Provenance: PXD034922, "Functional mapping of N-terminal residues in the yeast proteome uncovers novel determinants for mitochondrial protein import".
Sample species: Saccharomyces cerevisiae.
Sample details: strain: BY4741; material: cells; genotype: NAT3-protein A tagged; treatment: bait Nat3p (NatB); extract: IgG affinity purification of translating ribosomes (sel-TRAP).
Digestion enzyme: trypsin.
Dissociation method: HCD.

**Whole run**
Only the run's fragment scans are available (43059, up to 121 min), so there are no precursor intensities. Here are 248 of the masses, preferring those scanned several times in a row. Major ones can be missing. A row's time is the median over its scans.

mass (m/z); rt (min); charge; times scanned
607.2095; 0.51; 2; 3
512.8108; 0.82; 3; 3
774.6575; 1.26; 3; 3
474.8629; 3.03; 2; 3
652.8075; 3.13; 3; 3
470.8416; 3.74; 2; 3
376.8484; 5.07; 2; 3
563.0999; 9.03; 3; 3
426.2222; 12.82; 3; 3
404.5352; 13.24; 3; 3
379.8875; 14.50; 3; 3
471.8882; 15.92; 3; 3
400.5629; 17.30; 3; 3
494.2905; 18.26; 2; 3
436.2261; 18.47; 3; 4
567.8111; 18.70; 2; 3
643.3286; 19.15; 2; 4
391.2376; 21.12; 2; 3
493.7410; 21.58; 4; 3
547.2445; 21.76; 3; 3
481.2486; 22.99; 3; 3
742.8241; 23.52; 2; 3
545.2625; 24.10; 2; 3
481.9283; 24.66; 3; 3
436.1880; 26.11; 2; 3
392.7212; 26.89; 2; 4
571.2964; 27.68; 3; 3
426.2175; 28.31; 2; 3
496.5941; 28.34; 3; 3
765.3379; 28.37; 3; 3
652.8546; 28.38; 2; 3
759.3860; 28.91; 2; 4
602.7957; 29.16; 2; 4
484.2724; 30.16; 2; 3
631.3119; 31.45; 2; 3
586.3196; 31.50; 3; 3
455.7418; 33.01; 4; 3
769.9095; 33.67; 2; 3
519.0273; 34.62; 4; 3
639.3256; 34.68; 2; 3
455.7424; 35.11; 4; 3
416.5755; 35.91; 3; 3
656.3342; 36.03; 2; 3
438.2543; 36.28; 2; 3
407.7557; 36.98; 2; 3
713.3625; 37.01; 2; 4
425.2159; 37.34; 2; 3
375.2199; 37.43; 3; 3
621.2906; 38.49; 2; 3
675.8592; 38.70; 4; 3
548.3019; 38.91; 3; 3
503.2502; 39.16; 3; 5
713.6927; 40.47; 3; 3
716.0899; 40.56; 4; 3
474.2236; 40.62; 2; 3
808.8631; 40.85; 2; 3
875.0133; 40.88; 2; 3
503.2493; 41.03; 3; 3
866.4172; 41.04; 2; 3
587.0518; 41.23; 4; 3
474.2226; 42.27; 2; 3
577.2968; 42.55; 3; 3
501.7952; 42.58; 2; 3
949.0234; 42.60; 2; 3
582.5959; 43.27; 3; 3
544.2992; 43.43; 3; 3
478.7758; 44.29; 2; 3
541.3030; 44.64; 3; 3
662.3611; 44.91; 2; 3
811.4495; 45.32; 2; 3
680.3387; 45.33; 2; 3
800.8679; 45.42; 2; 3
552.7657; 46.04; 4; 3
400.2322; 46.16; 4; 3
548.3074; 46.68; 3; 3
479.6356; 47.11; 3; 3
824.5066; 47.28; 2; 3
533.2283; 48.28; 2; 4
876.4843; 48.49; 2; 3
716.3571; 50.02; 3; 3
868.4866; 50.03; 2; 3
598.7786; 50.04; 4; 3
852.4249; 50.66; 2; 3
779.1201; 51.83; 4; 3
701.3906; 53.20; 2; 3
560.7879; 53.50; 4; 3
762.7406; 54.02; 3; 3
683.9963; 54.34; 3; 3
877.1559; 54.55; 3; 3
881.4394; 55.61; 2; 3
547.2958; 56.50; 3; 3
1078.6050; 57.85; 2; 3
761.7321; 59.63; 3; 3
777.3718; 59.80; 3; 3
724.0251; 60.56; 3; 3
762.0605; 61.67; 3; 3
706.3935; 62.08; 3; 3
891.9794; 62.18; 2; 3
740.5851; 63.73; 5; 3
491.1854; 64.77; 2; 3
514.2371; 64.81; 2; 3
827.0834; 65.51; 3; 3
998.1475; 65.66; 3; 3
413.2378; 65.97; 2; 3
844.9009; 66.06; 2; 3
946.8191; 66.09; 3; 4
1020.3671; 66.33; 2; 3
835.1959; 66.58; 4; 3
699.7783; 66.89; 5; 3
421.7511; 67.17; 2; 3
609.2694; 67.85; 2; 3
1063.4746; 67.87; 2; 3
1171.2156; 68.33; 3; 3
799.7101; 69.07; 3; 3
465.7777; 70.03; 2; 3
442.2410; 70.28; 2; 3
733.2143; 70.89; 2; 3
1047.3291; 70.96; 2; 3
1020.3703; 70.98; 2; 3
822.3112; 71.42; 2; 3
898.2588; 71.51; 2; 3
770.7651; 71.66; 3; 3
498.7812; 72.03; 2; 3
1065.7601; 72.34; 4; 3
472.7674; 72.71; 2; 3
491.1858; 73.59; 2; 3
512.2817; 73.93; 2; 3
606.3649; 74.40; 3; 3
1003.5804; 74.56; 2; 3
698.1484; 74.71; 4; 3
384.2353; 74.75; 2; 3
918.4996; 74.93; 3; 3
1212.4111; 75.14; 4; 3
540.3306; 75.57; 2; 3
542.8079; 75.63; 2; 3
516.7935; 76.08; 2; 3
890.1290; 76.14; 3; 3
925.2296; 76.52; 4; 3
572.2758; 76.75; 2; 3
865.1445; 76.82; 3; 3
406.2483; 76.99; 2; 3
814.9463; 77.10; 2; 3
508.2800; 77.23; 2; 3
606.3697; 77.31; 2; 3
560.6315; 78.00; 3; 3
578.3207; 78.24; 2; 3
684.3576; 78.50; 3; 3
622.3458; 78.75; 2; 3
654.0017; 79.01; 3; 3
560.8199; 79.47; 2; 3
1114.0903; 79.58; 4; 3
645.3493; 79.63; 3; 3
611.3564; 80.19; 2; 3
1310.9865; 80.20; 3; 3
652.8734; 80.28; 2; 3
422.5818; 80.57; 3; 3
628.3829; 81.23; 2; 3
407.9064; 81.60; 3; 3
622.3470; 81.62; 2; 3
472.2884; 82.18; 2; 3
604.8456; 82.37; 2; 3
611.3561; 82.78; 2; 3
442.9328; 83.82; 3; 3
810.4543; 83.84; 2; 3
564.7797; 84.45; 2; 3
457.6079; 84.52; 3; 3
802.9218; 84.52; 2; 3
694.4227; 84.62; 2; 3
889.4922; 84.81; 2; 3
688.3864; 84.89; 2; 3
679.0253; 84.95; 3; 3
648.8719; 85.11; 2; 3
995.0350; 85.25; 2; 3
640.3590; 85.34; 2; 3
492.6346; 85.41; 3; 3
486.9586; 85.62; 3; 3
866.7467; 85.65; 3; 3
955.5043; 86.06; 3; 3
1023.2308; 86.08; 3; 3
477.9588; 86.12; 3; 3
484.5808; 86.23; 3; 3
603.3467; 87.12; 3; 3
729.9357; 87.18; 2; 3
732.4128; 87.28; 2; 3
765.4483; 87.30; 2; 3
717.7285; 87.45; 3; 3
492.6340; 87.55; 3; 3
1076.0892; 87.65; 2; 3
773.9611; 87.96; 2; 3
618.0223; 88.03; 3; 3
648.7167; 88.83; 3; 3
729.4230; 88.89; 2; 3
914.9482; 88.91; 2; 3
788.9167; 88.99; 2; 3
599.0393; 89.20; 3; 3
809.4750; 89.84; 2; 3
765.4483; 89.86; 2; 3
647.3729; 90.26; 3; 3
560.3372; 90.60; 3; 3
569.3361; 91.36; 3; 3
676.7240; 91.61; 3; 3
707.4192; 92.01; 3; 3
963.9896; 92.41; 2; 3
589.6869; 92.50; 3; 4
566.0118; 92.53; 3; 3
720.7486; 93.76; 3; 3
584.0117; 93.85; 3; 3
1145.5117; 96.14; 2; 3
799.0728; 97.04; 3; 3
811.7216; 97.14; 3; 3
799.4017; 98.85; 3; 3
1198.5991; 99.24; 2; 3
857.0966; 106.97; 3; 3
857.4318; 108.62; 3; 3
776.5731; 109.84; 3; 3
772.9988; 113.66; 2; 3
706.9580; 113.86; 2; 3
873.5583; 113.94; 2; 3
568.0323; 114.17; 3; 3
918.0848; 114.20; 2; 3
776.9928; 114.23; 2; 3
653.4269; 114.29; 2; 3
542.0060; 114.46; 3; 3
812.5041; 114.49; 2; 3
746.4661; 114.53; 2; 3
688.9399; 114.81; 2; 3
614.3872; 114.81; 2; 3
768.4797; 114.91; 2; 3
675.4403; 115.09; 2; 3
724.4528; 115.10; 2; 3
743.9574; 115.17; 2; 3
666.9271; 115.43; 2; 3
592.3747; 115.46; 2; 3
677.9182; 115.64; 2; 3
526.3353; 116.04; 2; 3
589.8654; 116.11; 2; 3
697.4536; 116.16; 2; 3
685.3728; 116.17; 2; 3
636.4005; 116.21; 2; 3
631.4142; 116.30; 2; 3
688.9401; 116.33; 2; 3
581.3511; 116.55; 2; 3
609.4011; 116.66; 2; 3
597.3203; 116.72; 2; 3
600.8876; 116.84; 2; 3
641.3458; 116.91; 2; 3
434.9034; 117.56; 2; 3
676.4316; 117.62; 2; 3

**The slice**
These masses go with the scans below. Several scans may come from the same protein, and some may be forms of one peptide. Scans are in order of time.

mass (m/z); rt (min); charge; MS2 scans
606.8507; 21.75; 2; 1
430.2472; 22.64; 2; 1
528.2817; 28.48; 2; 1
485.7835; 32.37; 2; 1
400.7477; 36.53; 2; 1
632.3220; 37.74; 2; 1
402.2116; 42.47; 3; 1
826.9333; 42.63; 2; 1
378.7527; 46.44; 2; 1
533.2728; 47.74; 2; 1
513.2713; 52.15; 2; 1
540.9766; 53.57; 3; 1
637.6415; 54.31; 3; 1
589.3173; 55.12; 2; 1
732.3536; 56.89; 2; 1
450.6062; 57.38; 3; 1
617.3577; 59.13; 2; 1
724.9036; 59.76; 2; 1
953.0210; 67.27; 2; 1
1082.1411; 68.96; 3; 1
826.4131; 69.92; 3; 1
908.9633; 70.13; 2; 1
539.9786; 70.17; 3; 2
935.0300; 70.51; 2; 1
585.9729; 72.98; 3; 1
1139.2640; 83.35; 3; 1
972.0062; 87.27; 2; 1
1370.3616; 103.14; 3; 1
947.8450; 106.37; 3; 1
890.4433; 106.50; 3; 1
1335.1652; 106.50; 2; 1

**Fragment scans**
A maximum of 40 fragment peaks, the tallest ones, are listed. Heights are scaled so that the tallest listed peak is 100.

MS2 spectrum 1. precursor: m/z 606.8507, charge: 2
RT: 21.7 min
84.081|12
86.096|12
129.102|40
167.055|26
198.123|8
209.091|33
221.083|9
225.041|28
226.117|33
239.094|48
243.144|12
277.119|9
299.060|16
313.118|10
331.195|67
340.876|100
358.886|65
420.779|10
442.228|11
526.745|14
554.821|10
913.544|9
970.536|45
Fragment matches: 331.195 = y3 +PSK | 913.544 = y8 | 243.144 = b2 +NK | 129.102 = y1-H2O | 442.228 = y4-NH3 | 226.117 = b2-NH3 | 84.081 = K-NH3 immonium | 86.096 = L/I immonium
Shortlist:
* NKGDILIQPSK | leaning, 80%
From: Pescadillo homolog (NOP7, P53261), if the peptide is right

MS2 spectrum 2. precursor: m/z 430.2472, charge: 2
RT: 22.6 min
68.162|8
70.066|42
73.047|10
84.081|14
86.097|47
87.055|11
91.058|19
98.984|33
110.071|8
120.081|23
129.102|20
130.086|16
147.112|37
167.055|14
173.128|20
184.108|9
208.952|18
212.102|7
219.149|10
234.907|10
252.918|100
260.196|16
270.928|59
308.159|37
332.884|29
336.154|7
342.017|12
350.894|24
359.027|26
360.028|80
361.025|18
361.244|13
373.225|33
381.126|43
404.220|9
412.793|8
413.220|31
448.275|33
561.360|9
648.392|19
Fragment matches: 147.112 = y1 +K | 260.196 = y2 +L | 361.244 = y3 +T | 448.275 = y4 +S | 561.360 = y5 +I | 648.392 = y6 +S | 373.225 = y7++ +P | 212.102 = b2 +NP | 129.102 = y1-H2O | 130.086 = y1-NH3 | 87.055 = a1 | 184.108 = a2 | 70.066 = P immonium | 84.081 = K-NH3 immonium | 86.097 = L/I immonium
Shortlist:
* NPSISTLK | confident, 99%
From: Protein PSP2 (PSP2, P50109)

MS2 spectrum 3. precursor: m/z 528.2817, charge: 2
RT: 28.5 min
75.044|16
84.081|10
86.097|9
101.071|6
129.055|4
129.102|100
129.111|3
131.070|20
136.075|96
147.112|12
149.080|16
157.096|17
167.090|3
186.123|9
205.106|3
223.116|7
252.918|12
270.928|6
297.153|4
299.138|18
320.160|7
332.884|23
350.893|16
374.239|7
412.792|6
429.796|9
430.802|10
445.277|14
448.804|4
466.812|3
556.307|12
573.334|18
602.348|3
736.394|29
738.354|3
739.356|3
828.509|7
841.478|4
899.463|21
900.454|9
Fragment matches: 147.112 = y1 +K | 374.239 = y3 +NI | 445.277 = y4 +A | 573.334 = y5 +Q | 736.394 = y6 +Y | 899.463 = y7 +Y | 157.096 = b2 +GV | 320.160 = b3 +Y | 556.307 = y5-NH3 | 129.102 = a2 | 84.081 = K-NH3 immonium | 86.097 = L/I immonium | 101.071 = Q immonium | 136.075 = Y immonium
Shortlist:
* GVYYQANIK | confident, 99%
From: Pescadillo homolog (NOP7, P53261)

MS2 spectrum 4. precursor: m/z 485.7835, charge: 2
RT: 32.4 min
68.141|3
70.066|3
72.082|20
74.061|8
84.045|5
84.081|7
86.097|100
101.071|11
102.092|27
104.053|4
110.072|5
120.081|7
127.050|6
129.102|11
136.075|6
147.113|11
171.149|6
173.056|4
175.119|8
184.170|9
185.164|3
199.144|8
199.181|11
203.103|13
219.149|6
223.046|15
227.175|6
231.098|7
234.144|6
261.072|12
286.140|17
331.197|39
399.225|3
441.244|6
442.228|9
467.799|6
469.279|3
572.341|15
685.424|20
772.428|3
Fragment matches: 147.113 = y1 +K | 234.144 = y2 +S | 331.197 = y3 +P | 572.341 = y5 +IQ | 685.424 = y6 +L | 173.056 = b2 +GD | 286.140 = b3 +I | 399.225 = b4 +L | 129.102 = y1-H2O | 441.244 = y4-H2O | 442.228 = y4-NH3 | 199.181 = int. IL-CO | 227.175 = int. IL | 70.066 = P immonium | 84.045 = Q-NH3 immonium | 84.081 = K-NH3 immonium | 86.097 = L/I immonium | 101.071 = Q immonium
Shortlist:
* GDILIQPSK | confident, 99%
From: Pescadillo homolog (NOP7, P53261)

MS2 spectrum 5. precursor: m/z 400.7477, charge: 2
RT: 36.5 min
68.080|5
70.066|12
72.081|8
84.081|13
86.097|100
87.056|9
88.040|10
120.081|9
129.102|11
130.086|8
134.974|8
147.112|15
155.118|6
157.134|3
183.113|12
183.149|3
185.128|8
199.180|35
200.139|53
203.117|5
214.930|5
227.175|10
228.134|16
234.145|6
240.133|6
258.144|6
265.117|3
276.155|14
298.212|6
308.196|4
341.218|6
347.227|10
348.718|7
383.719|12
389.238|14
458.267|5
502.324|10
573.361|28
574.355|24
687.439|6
Fragment matches: 147.112 = y1 +K | 276.155 = y2 +E | 389.238 = y3 +L | 502.324 = y4 +L | 573.361 = y5 +A | 228.134 = b2 +NL | 129.102 = y1-H2O | 130.086 = y1-NH3 | 258.144 = y2-H2O | 87.056 = a1 | 200.139 = a2 | 157.134 = int. LA-CO | 185.128 = int. LA | 199.180 = int. LL-CO | 227.175 = int. LL | 298.212 = int. LAL | 84.081 = K-NH3 immonium | 86.097 = L/I immonium
Shortlist:
* NLALLEK | confident, 99%
From: Vacuolar protein sorting-associated protein 16 (VPS16, Q03308)

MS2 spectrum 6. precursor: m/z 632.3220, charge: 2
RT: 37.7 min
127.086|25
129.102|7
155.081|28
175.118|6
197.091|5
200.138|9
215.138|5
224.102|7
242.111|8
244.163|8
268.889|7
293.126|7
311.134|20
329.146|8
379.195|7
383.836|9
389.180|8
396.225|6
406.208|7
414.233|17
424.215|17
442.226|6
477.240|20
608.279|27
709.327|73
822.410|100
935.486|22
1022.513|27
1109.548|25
Fragment matches: 175.118 = y1 +R | 477.240 = y4 +STN | 608.279 = y5 +M | 709.327 = y6 +T | 822.410 = y7 +I | 935.486 = y8 +I | 1022.513 = y9 +S | 1109.548 = y10 +S | 155.081 = b2 +GP | 242.111 = b3 +S | 329.146 = b4 +S | 442.226 = b5 +I | 224.102 = b3-H2O | 311.134 = b4-H2O | 424.215 = b5-H2O | 127.086 = a2 | 414.233 = a5 | 215.138 = int. IT
Shortlist:
* GPSSIITMSTNR | confident, 99%
From: Splicing factor MUD2 (MUD2, P36084)

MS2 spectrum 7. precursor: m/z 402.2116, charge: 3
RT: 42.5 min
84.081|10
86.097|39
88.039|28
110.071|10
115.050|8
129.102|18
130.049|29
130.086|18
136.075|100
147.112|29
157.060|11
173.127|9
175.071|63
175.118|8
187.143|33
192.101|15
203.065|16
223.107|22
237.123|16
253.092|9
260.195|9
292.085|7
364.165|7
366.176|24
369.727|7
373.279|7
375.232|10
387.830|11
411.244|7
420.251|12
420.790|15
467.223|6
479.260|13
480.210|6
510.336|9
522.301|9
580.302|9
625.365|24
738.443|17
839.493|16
Fragment matches: 147.112 = y1 +K | 260.195 = y2 +I | 373.279 = y3 +I | 187.143 = y3++ | 510.336 = y4 +H | 625.365 = y5 +D | 738.443 = y6 +L | 369.727 = y6++ | 839.493 = y7 +T | 420.251 = y7++ | 203.065 = b2 +DS | 129.102 = y1-H2O | 130.086 = y1-NH3 | 411.244 = y7-H2O++ | 88.039 = a1 | 175.071 = a2 | 253.092 = int. DH | 366.176 = int. LDH | 467.223 = int. TLDH | 479.260 = int. LDHI | 84.081 = K-NH3 immonium | 86.097 = L/I immonium | 110.071 = H immonium | 136.075 = Y immonium
Shortlist:
* DSYTLDHIIK | confident, 99%
From: Pescadillo homolog (NOP7, P53261)

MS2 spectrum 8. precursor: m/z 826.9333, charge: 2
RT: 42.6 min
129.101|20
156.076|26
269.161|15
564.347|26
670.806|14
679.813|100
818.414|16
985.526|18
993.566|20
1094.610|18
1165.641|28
Fragment matches: 156.076 = y1 +H | 269.161 = y2 +I | 564.347 = y5 +PVV | 993.566 = y9 | 1094.610 = y10 +T | 1165.641 = y11 +A | 818.414 = parent-NH3++
Shortlist:
* TGNNTATTLNTPVVIH | fairly confident, 90%
From: DNA-directed RNA polymerase I subunit RPA14 (RPA14, P50106)

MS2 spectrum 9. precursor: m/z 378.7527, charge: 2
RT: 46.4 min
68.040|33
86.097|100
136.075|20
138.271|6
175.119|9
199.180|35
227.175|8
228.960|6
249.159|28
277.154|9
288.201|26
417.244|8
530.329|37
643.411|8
Fragment matches: 417.244 = y4 | 530.329 = y5 +L | 643.411 = y6 +L | 227.175 = b2 +IL | 199.180 = a2 | 86.097 = L/I immonium
Shortlist:
* ILLNVGK | confident, 98%
From: Transcription factor (UGA3, A6ZXG0)

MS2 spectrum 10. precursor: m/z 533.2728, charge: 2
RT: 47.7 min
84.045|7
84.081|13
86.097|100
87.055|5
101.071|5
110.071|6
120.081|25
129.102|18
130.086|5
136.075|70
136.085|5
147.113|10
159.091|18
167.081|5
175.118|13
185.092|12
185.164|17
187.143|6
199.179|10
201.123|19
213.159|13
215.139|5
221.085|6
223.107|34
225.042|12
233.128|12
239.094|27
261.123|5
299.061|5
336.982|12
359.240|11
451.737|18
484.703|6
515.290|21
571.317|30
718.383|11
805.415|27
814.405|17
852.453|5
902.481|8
Fragment matches: 175.118 = y1 +R | 359.240 = y3 +AI | 571.317 = y5 +PD | 718.383 = y6 +F | 805.415 = y7 +S | 902.481 = y8 +P | 451.737 = y8++ | 261.123 = b2 +YP | 233.128 = a2 | 167.081 = int. PS-H2O | 185.092 = int. PS | 86.097 = L/I immonium | 120.081 = F immonium | 136.075 = Y immonium
Shortlist:
* YPSFPDAIR | confident, 99%
From: Pescadillo homolog (NOP7, P53261)

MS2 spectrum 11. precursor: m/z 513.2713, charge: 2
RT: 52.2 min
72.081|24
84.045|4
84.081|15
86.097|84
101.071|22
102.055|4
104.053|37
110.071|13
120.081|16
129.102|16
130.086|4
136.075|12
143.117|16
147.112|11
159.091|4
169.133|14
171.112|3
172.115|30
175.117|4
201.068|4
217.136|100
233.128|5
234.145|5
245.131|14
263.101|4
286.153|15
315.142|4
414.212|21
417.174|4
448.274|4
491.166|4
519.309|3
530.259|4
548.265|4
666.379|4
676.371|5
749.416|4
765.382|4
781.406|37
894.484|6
Fragment matches: 147.112 = y1 +K | 234.145 = y2 +S | 448.274 = y4 +TL | 519.309 = y5 +A | 666.379 = y6 +F | 781.406 = y7 +D | 894.484 = y8 +I | 245.131 = b2 +MI | 129.102 = y1-H2O | 130.086 = y1-NH3 | 217.136 = a2 | 263.101 = int. DF | 84.081 = K-NH3 immonium | 86.097 = L/I immonium | 104.053 = M immonium | 120.081 = F immonium
Shortlist:
* MIDFATLSK | confident, 99%
From: Regulatory protein SIR3 (SIR3, P06701)

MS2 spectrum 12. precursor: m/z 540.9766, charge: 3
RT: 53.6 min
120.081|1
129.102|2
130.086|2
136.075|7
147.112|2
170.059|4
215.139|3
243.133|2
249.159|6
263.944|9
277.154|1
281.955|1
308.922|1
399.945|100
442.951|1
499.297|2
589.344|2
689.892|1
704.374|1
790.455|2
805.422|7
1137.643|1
Fragment matches: 499.297 = y4 | 790.455 = y6 +YK | 1137.643 = y9 +SFL | 689.892 = y11++ +LQ | 243.133 = b2 +LE | 215.139 = a2 | 120.081 = F immonium | 136.075 = Y immonium
Shortlist:
* LELQSFLYKPVQR | fairly confident, 90%
From: Cell division control protein 24 (CDC24, P11433)

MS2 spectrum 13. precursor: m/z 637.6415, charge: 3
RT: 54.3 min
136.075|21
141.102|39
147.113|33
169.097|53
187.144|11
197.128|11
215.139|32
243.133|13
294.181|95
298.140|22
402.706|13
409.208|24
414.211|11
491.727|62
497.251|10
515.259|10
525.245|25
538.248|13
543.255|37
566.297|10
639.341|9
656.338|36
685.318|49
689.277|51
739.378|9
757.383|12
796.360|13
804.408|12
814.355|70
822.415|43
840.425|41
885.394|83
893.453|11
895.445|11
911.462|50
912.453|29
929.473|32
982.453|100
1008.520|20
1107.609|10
Fragment matches: 147.113 = y1 +K | 294.181 = y2 +F | 409.208 = y3 +D | 538.248 = y4 +E | 685.318 = y5 +F | 814.355 = y6 +E | 885.394 = y7 +A | 982.453 = y8 +P | 491.727 = y8++ | 243.133 = b2 +EI | 543.255 = b4 +YH | 656.338 = b5 +I | 757.383 = b6 +T | 929.473 = b8 +TA | 525.245 = b4-H2O | 739.378 = b6-H2O | 840.425 = b7-H2O | 911.462 = b8-H2O | 1008.520 = b9-H2O | 215.139 = a2 | 515.259 = a4 | 141.102 = int. AP-CO | 169.097 = int. AP | 298.140 = int. PAE | 414.211 = int. IYH | 689.277 = int. PAEFED | 136.075 = Y immonium
Shortlist:
* EIYHITTAPAEFEDFK | confident, 99%
From: Protein PSP2 (PSP2, P50109)

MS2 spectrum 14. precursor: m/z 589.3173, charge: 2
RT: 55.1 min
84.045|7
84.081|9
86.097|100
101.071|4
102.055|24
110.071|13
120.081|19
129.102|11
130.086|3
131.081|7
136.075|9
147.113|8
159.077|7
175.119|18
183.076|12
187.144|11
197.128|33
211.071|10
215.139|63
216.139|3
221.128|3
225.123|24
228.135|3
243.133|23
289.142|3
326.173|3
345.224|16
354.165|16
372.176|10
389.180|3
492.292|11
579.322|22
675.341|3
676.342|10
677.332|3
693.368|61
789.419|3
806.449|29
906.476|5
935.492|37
Fragment matches: 175.119 = y1 +R | 345.224 = y3 +GI | 492.292 = y4 +F | 579.322 = y5 +S | 693.368 = y6 +N | 806.449 = y7 +I | 935.492 = y8 +E | 243.133 = b2 +EL | 372.176 = b3 +E | 676.342 = y6-NH3 | 789.419 = y7-NH3 | 225.123 = b2-H2O | 354.165 = b3-H2O | 102.055 = a1 | 215.139 = a2 | 228.135 = int. IN | 84.045 = E-H2O immonium | 86.097 = L/I immonium | 120.081 = F immonium
Shortlist:
* ELEINSFGIR | confident, 99%
From: BEM1-interacting protein 1 (BOI1, P38041)

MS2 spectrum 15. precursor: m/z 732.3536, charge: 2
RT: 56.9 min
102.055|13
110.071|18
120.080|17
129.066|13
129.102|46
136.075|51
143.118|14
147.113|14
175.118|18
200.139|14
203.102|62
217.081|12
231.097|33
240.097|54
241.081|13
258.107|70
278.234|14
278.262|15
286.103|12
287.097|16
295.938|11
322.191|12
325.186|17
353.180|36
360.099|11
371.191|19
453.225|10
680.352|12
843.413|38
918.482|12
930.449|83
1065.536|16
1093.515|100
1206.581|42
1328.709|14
Fragment matches: 175.118 = y1 +R | 453.225 = y3 +MF | 680.352 = y5 +QV | 843.413 = y6 +Y | 930.449 = y7 +S | 1093.515 = y8 +Y | 1206.581 = y9 +I | 258.107 = b2 +EQ | 371.191 = b3 +I | 240.097 = b2-H2O | 241.081 = b2-NH3 | 353.180 = b3-H2O | 102.055 = a1 | 120.080 = F immonium | 136.075 = Y immonium
Shortlist:
* EQIYSYQVMFR | confident, 99%
From: Branchpoint-bridging protein (MSL5, Q12186)

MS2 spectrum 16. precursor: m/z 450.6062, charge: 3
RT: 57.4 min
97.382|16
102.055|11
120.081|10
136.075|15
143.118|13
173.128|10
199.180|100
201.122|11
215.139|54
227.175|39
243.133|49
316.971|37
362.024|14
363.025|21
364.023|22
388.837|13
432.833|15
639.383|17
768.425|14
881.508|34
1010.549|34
Fragment matches: 639.383 = y5 | 768.425 = y6 +E | 881.508 = y7 +L | 1010.549 = y8 +E | 227.175 = b2 +IL | 199.180 = a2 | 215.139 = int. LE-CO | 243.133 = int. LE | 102.055 = E immonium
Shortlist:
* ILLELELEHLK | confident, 99%
From: BEM1-interacting protein 1 (BOI1, P38041)

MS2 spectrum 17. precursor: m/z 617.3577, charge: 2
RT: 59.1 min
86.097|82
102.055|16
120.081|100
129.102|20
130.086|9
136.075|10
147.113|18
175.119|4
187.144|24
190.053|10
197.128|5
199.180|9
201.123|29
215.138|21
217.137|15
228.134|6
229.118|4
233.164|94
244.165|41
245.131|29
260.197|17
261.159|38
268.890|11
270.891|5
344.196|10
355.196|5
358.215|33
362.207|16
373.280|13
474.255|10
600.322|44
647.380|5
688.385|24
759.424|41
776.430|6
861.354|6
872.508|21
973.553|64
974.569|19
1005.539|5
Fragment matches: 147.113 = y1 +K | 244.165 = y2 +P | 474.255 = y4 +TE | 688.385 = y6 +TL | 759.424 = y7 +A | 872.508 = y8 +L | 973.553 = y9 +T | 261.159 = b2 +FL | 362.207 = b3 +T | 647.380 = b6 +LAT | 129.102 = y1-H2O | 130.086 = y1-NH3 | 355.196 = y3-H2O | 344.196 = b3-H2O | 233.164 = a2 | 187.144 = int. LT-CO | 197.128 = int. LT-H2O | 215.138 = int. LT | 86.097 = L/I immonium | 102.055 = E immonium | 120.081 = F immonium
Shortlist:
* FLTLATLTEPK | confident, 99%
From: Ubiquitin-like protein MDY2 (MDY2, Q12285)

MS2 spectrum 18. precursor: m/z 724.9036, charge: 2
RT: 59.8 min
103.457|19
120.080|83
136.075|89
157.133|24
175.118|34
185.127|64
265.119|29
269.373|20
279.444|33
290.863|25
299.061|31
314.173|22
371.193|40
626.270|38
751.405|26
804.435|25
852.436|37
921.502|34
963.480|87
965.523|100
Fragment matches: 626.270 = y5 | 852.436 = y7 +LL | 965.523 = y8 +I | 185.127 = b2 +IA | 314.173 = b3 +E | 371.193 = b4 +G | 157.133 = a2 | 136.075 = Y immonium
Shortlist:
* IAEGIILLSNDYK | confident, 99%
From: Trafficking protein particle complex II-specific subunit 65 (TRS65, P32893)

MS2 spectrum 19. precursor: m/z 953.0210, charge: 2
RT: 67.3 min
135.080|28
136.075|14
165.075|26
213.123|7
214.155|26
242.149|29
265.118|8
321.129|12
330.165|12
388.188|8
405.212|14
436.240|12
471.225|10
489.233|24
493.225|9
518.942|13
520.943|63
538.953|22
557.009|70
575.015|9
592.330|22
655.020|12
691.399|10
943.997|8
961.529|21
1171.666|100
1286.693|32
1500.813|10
Fragment matches: 436.240 = y4 | 592.330 = y6 +GV | 691.399 = y7 +V | 961.529 = y10 +GNV | 1171.666 = y12 +PL | 1286.693 = y13 +D | 1500.813 = y15 +TL | 242.149 = b2 +QL | 405.212 = b3 +Y | 388.188 = b3-NH3 | 489.233 = b4-NH3 | 214.155 = a2 | 265.118 = int. YT | 330.165 = int. TLD | 493.225 = int. YTLD | 136.075 = Y immonium
Shortlist:
* QLYTLDPLGNVVGVTSTK | fairly confident, 90%
From: ATP-dependent 6-phosphofructokinase subunit beta (PFK2, P16862)

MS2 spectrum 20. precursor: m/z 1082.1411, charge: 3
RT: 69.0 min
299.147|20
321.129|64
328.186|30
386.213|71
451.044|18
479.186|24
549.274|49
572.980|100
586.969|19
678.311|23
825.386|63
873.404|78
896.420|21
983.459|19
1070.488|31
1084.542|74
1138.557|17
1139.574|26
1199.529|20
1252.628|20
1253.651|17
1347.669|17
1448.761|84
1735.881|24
Fragment matches: 386.213 = y4 | 549.274 = y5 +Y | 678.311 = y6 +E | 825.386 = y7 +F | 896.420 = y8 +A | 983.459 = y9 +S | 1070.488 = y10 +S | 1199.529 = y11 +E | 479.186 = b4
Shortlist:
* NSNYPIEQDQFETSDYLESSAFEYPGGR with an M+1 precursor | fairly confident, 90%
From: BEM1-interacting protein 1 (BOI1, P38041)

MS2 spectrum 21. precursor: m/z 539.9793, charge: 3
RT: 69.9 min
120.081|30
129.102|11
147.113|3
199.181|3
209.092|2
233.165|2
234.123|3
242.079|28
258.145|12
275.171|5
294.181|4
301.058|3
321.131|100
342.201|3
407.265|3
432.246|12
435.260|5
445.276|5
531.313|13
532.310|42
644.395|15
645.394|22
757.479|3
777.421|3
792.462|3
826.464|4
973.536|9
Fragment matches: 147.113 = y1 +K | 275.171 = y2 +Q | 445.276 = y4 +GL | 532.310 = y5 +S | 645.394 = y6 +I | 792.462 = y7 +F | 826.464 = b7 | 973.536 = b8 +F | 129.102 = y1-H2O | 258.145 = y2-NH3 | 342.201 = int. DLL | 120.081 = F immonium
Shortlist:
* LKDLLENFISGLQK | fairly confident, 90%
From: Splicing factor MUD2 (MUD2, P36084)

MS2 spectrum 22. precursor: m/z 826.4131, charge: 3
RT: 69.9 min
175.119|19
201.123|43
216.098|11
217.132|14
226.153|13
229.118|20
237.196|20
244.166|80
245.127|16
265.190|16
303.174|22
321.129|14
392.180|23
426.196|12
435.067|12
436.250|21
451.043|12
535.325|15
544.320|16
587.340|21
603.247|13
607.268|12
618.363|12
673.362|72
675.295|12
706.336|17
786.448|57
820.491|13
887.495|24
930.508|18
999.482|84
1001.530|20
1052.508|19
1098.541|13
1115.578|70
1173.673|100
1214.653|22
Fragment matches: 175.119 = y1 +R | 303.174 = y2 +Q | 544.320 = y4 +QL | 673.362 = y5 +E | 786.448 = y6 +I | 887.495 = y7 +T | 1001.530 = y8 +N | 1115.578 = y9 +N | 1214.653 = y10 +V | 229.118 = b2 +DL | 392.180 = b3 +Y | 607.268 = b5 +SQ | 706.336 = b6 +V | 1098.541 = y9-NH3 | 201.123 = a2 | 216.098 = int. SQ
Shortlist:
* DLYSQVQNSEVVNNTIEQLQR | confident, 99%
From: Vacuolar protein sorting-associated protein 16 (VPS16, Q03308)

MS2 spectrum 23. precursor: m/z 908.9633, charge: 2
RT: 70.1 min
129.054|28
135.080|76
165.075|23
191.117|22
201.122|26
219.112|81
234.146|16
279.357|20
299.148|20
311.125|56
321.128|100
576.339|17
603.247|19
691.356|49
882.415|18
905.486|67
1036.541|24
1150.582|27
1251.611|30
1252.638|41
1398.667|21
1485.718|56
Fragment matches: 234.146 = y2 +SK | 576.339 = y5 +QTL | 691.356 = y6 +D | 905.486 = y8 +TL | 1036.541 = y9 +M | 1150.582 = y10 +N | 1251.611 = y11 +T | 1398.667 = y12 +F | 1485.718 = y13 +S | 219.112 = b2 +FA | 191.117 = a2 | 201.122 = int. IS
Shortlist:
* FAISFTNMTLDQTLSK | confident, 99%
From: Vacuolar protein sorting-associated protein 16 (VPS16, Q03308)

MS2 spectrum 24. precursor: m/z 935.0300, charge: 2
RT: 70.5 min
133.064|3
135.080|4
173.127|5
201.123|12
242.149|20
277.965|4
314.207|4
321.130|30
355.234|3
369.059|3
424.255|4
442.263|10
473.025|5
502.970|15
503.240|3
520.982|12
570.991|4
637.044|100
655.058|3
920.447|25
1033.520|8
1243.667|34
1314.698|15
Fragment matches: 920.447 = y8 | 1033.520 = y9 +L | 1243.667 = y11 +PI | 1314.698 = y12 +A | 201.123 = b2 +SI | 314.207 = b3 +L | 442.263 = b4 +Q | 424.255 = b4-H2O | 173.127 = a2 | 355.234 = int. ILQ
Shortlist:
* SILQIAPILPGQQFTDK | fairly confident, 90%
From: Oxysterol-binding protein homolog 6 (OSH6, Q02201)

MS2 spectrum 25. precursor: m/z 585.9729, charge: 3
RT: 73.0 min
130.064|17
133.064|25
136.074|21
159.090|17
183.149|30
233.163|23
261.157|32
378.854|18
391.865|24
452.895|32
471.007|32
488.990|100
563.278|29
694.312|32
Fragment matches: 563.278 = y5 | 694.312 = y6 +M | 261.157 = b2 +IF | 233.163 = a2 | 136.074 = Y immonium
Shortlist:
* IFLPIYDSLMSSQNK | tentative, 60%
From: Regulatory protein SIR3 (SIR3, P06701), if the peptide is right

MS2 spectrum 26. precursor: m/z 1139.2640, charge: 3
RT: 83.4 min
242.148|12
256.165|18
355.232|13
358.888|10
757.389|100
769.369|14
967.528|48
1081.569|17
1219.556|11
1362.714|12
Fragment matches: 757.389 = y7 | 967.528 = y9 +PI | 1081.569 = y10 +N | 242.148 = b2 +LQ | 355.232 = b3 +I
Shortlist:
* LQIINSSSSPLDLVVYYNNTINPIPSANNVR | tentative, 60%
From: Trafficking protein particle complex II-specific subunit 65 (TRS65, P32893), if the peptide is right

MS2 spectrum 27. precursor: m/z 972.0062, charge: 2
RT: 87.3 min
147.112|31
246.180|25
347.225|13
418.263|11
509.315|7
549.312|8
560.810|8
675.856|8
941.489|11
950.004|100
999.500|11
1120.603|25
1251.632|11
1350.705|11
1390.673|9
Fragment matches: no ion series assigned
Shortlist: no peptide assigned

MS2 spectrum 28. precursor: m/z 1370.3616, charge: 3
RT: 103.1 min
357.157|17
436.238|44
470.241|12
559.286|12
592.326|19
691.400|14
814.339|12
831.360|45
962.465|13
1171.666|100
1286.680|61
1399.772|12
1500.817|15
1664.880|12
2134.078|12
Compared with scan 19, this peptide measures about 2204.04 Da heavier. The peaks in common include scan 19's y4, y6, y7, y12, y13 and y15.
Fragment matches: 436.238 = y4 | 592.326 = y6 +GV | 691.400 = y7 +V | 1171.666 = y12 | 1286.680 = y13 +D | 1399.772 = y14 +L | 1500.817 = y15 +T | 831.360 = b8 | 814.339 = b8-NH3 | 357.157 = int. PMQ | 470.241 = int. PMQL | 559.286 = int. PLQGY
Shortlist:
* DTLNAMNAPLQGYPTELFPMQLYTLDPLGNVVGVTSTK | tentative, 60%
From: ATP-dependent 6-phosphofructokinase subunit beta (PFK2, P16862), if the peptide is right

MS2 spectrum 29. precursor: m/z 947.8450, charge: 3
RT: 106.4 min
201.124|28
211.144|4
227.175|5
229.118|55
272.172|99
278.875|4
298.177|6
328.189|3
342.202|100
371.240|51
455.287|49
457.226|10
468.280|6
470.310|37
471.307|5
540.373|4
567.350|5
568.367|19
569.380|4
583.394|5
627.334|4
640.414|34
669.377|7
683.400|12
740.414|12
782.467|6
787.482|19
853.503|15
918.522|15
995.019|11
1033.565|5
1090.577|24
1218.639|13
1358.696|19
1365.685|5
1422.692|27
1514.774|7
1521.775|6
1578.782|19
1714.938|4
Fragment matches: 272.172 = y2 +PR | 371.240 = y3 +V | 470.310 = y4 +V | 583.394 = y5 +I | 640.414 = y6 +G | 787.482 = y7 +F | 918.522 = y8 +M | 1090.577 = y10 +GD | 1218.639 = y11 +Q | 1422.692 = y13 +GM[+15.9949] | 1521.775 = y14 +V | 1578.782 = y15 +G | 995.019 = y19++ | 229.118 = b2 +DL | 342.202 = b3 +L | 455.287 = b4 +L | 568.367 = b5 +L | 683.400 = b6 +D | 782.467 = b7 +V | 853.503 = b8 +A | 1358.696 = y13-CH4SO | 1514.774 = y15-CH4SO | 201.124 = a2 | 540.373 = a5 | 211.144 = int. PL | 227.175 = int. LL | 298.177 = int. PLS | 328.189 = int. LDV | 468.280 = int. PLSLG | 567.350 = int. PLSLGV
Shortlist:
* DLLLLDVAPLSLGVGM[+15.9949]QGDMFGIVVPR | confident, 99%
From: Ribosome-associated molecular chaperone SSB1 (SSB1, P11484)

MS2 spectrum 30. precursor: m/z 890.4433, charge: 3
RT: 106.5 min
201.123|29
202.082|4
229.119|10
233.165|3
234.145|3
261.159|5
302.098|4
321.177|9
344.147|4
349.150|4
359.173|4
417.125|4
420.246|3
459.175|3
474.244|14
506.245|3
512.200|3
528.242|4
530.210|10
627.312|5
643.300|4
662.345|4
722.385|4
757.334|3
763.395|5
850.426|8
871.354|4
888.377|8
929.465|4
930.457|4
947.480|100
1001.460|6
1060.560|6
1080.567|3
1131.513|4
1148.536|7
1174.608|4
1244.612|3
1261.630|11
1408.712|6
Fragment matches: 234.145 = y2 +SK | 321.177 = y3 +S | 420.246 = y4 +V | 662.345 = y6 +NQ | 763.395 = y7 +T | 850.426 = y8 +S | 947.480 = y9 +P | 474.244 = y9++ | 1060.560 = y10 +L | 1174.608 = y11 +N | 1408.712 = y13 +FS | 229.119 = b2 +DI | 344.147 = b3 +D | 459.175 = b4 +D | 530.210 = b5 +A | 643.300 = b6 +L | 757.334 = b7 +N | 888.377 = b8 +M | 1001.460 = b9 +L | 1148.536 = b10 +F | 929.465 = y9-H2O | 930.457 = y9-NH3 | 1244.612 = y12-NH3 | 512.200 = b5-H2O | 871.354 = b8-NH3 | 1131.513 = b10-NH3 | 201.123 = a2 | 202.082 = int. SN | 233.165 = int. LF-CO | 261.159 = int. LF | 302.098 = int. DDA | 349.150 = int. FSN | 359.173 = int. LNM | 506.245 = int. NMLF | 528.242 = int. PSTNQ | 627.312 = int. PSTNQV
Shortlist:
* DIDDALNMLFLFSNLPSTNQVSSK | confident, 99%
From: Pescadillo homolog (NOP7, P53261)

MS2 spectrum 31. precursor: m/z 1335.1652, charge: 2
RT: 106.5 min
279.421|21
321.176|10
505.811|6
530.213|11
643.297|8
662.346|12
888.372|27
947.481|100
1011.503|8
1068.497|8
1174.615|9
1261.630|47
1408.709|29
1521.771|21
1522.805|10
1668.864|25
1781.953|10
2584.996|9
The same neutral mass as scan 30, in a different charge state and at about the same time. Shared peaks include scan 30's b5, b6, b8, y3, y6, y9 and y11.
Fragment matches: 321.176 = y3 +SSK | 662.346 = y6 +NQV | 947.481 = y9 +PST | 1174.615 = y11 +NL | 1521.771 = y14 +LFS | 1668.864 = y15 +F | 1781.953 = y16 +L | 530.213 = b5 | 643.297 = b6 +L | 888.372 = b8 +NM | 1261.630 = b11 +LFL | 1408.709 = b12 +F
Shortlist:
* DIDDALNMLFLFSNLPSTNQVSSK | fairly confident, 90%
From: Pescadillo homolog (NOP7, P53261)

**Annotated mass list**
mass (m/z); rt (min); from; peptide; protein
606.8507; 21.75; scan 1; NKGDILIQPSK (uncertain); NOP7, if the peptide is right
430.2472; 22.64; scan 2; NPSISTLK; PSP2
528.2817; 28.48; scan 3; GVYYQANIK; NOP7
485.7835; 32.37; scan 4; GDILIQPSK; NOP7
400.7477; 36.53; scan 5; NLALLEK; VPS16
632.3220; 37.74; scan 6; GPSSIITMSTNR; MUD2
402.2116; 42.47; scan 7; DSYTLDHIIK; NOP7
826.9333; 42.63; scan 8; TGNNTATTLNTPVVIH; RPA14
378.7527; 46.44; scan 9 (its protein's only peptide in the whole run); ILLNVGK; UGA3 (rests on one peptide)
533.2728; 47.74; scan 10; YPSFPDAIR; NOP7
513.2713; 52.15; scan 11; MIDFATLSK; SIR3
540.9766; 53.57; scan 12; LELQSFLYKPVQR; CDC24
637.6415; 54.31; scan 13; EIYHITTAPAEFEDFK; PSP2
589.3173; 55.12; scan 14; ELEINSFGIR; BOI1
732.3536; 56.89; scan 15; EQIYSYQVMFR; MSL5
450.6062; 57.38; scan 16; ILLELELEHLK; BOI1
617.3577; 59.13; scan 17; FLTLATLTEPK; MDY2
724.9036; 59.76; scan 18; IAEGIILLSNDYK; TRS65
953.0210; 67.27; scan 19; QLYTLDPLGNVVGVTSTK; PFK2
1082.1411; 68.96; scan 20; NSNYPIEQDQFETSDYLESSAFEYPGGR with an M+1 precursor; BOI1
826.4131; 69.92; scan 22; DLYSQVQNSEVVNNTIEQLQR; VPS16
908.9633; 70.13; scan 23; FAISFTNMTLDQTLSK; VPS16
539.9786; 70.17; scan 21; LKDLLENFISGLQK; MUD2
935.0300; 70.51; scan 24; SILQIAPILPGQQFTDK; OSH6
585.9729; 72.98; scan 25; IFLPIYDSLMSSQNK (uncertain); SIR3, if the peptide is right
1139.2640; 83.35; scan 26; LQIINSSSSPLDLVVYYNNTINPIPSANNVR (uncertain); TRS65, if the peptide is right
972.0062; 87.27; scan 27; unassigned; -
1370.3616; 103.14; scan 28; DTLNAMNAPLQGYPTELFPMQLYTLDPLGNVVGVTSTK (uncertain); PFK2, if the peptide is right
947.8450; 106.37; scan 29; DLLLLDVAPLSLGVGM[+15.9949]QGDMFGIVVPR; SSB1
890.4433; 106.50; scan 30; DIDDALNMLFLFSNLPSTNQVSSK; NOP7
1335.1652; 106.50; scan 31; DIDDALNMLFLFSNLPSTNQVSSK; NOP7

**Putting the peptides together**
- Scans 2 and 13: 2 peptides of Protein PSP2 (PSP2, P50109). These scans cover residues 148-155 and 194-209 of its 593 residues.
- Scans 3, 4, 7, 10, 30 and 31: 5 peptides of Pescadillo homolog (NOP7, P53261). These scans cover residues 110-119, 122-154, 185-193 and 343-351 of its 605 residues. Scan 1 may belong here too.
- Scans 5, 22 and 23: 3 peptides of Vacuolar protein sorting-associated protein 16 (VPS16, Q03308). These scans cover residues 498-504, 612-632 and 647-662 of its 798 residues.
- Scans 6 and 21: 2 peptides of Splicing factor MUD2 (MUD2, P36084). These scans cover residues 69-80 and 226-239 of its 527 residues.
- Scans 14, 16 and 20: 3 peptides of BEM1-interacting protein 1 (BOI1, P38041). These scans cover residues 259-279 and 952-979 of its 980 residues.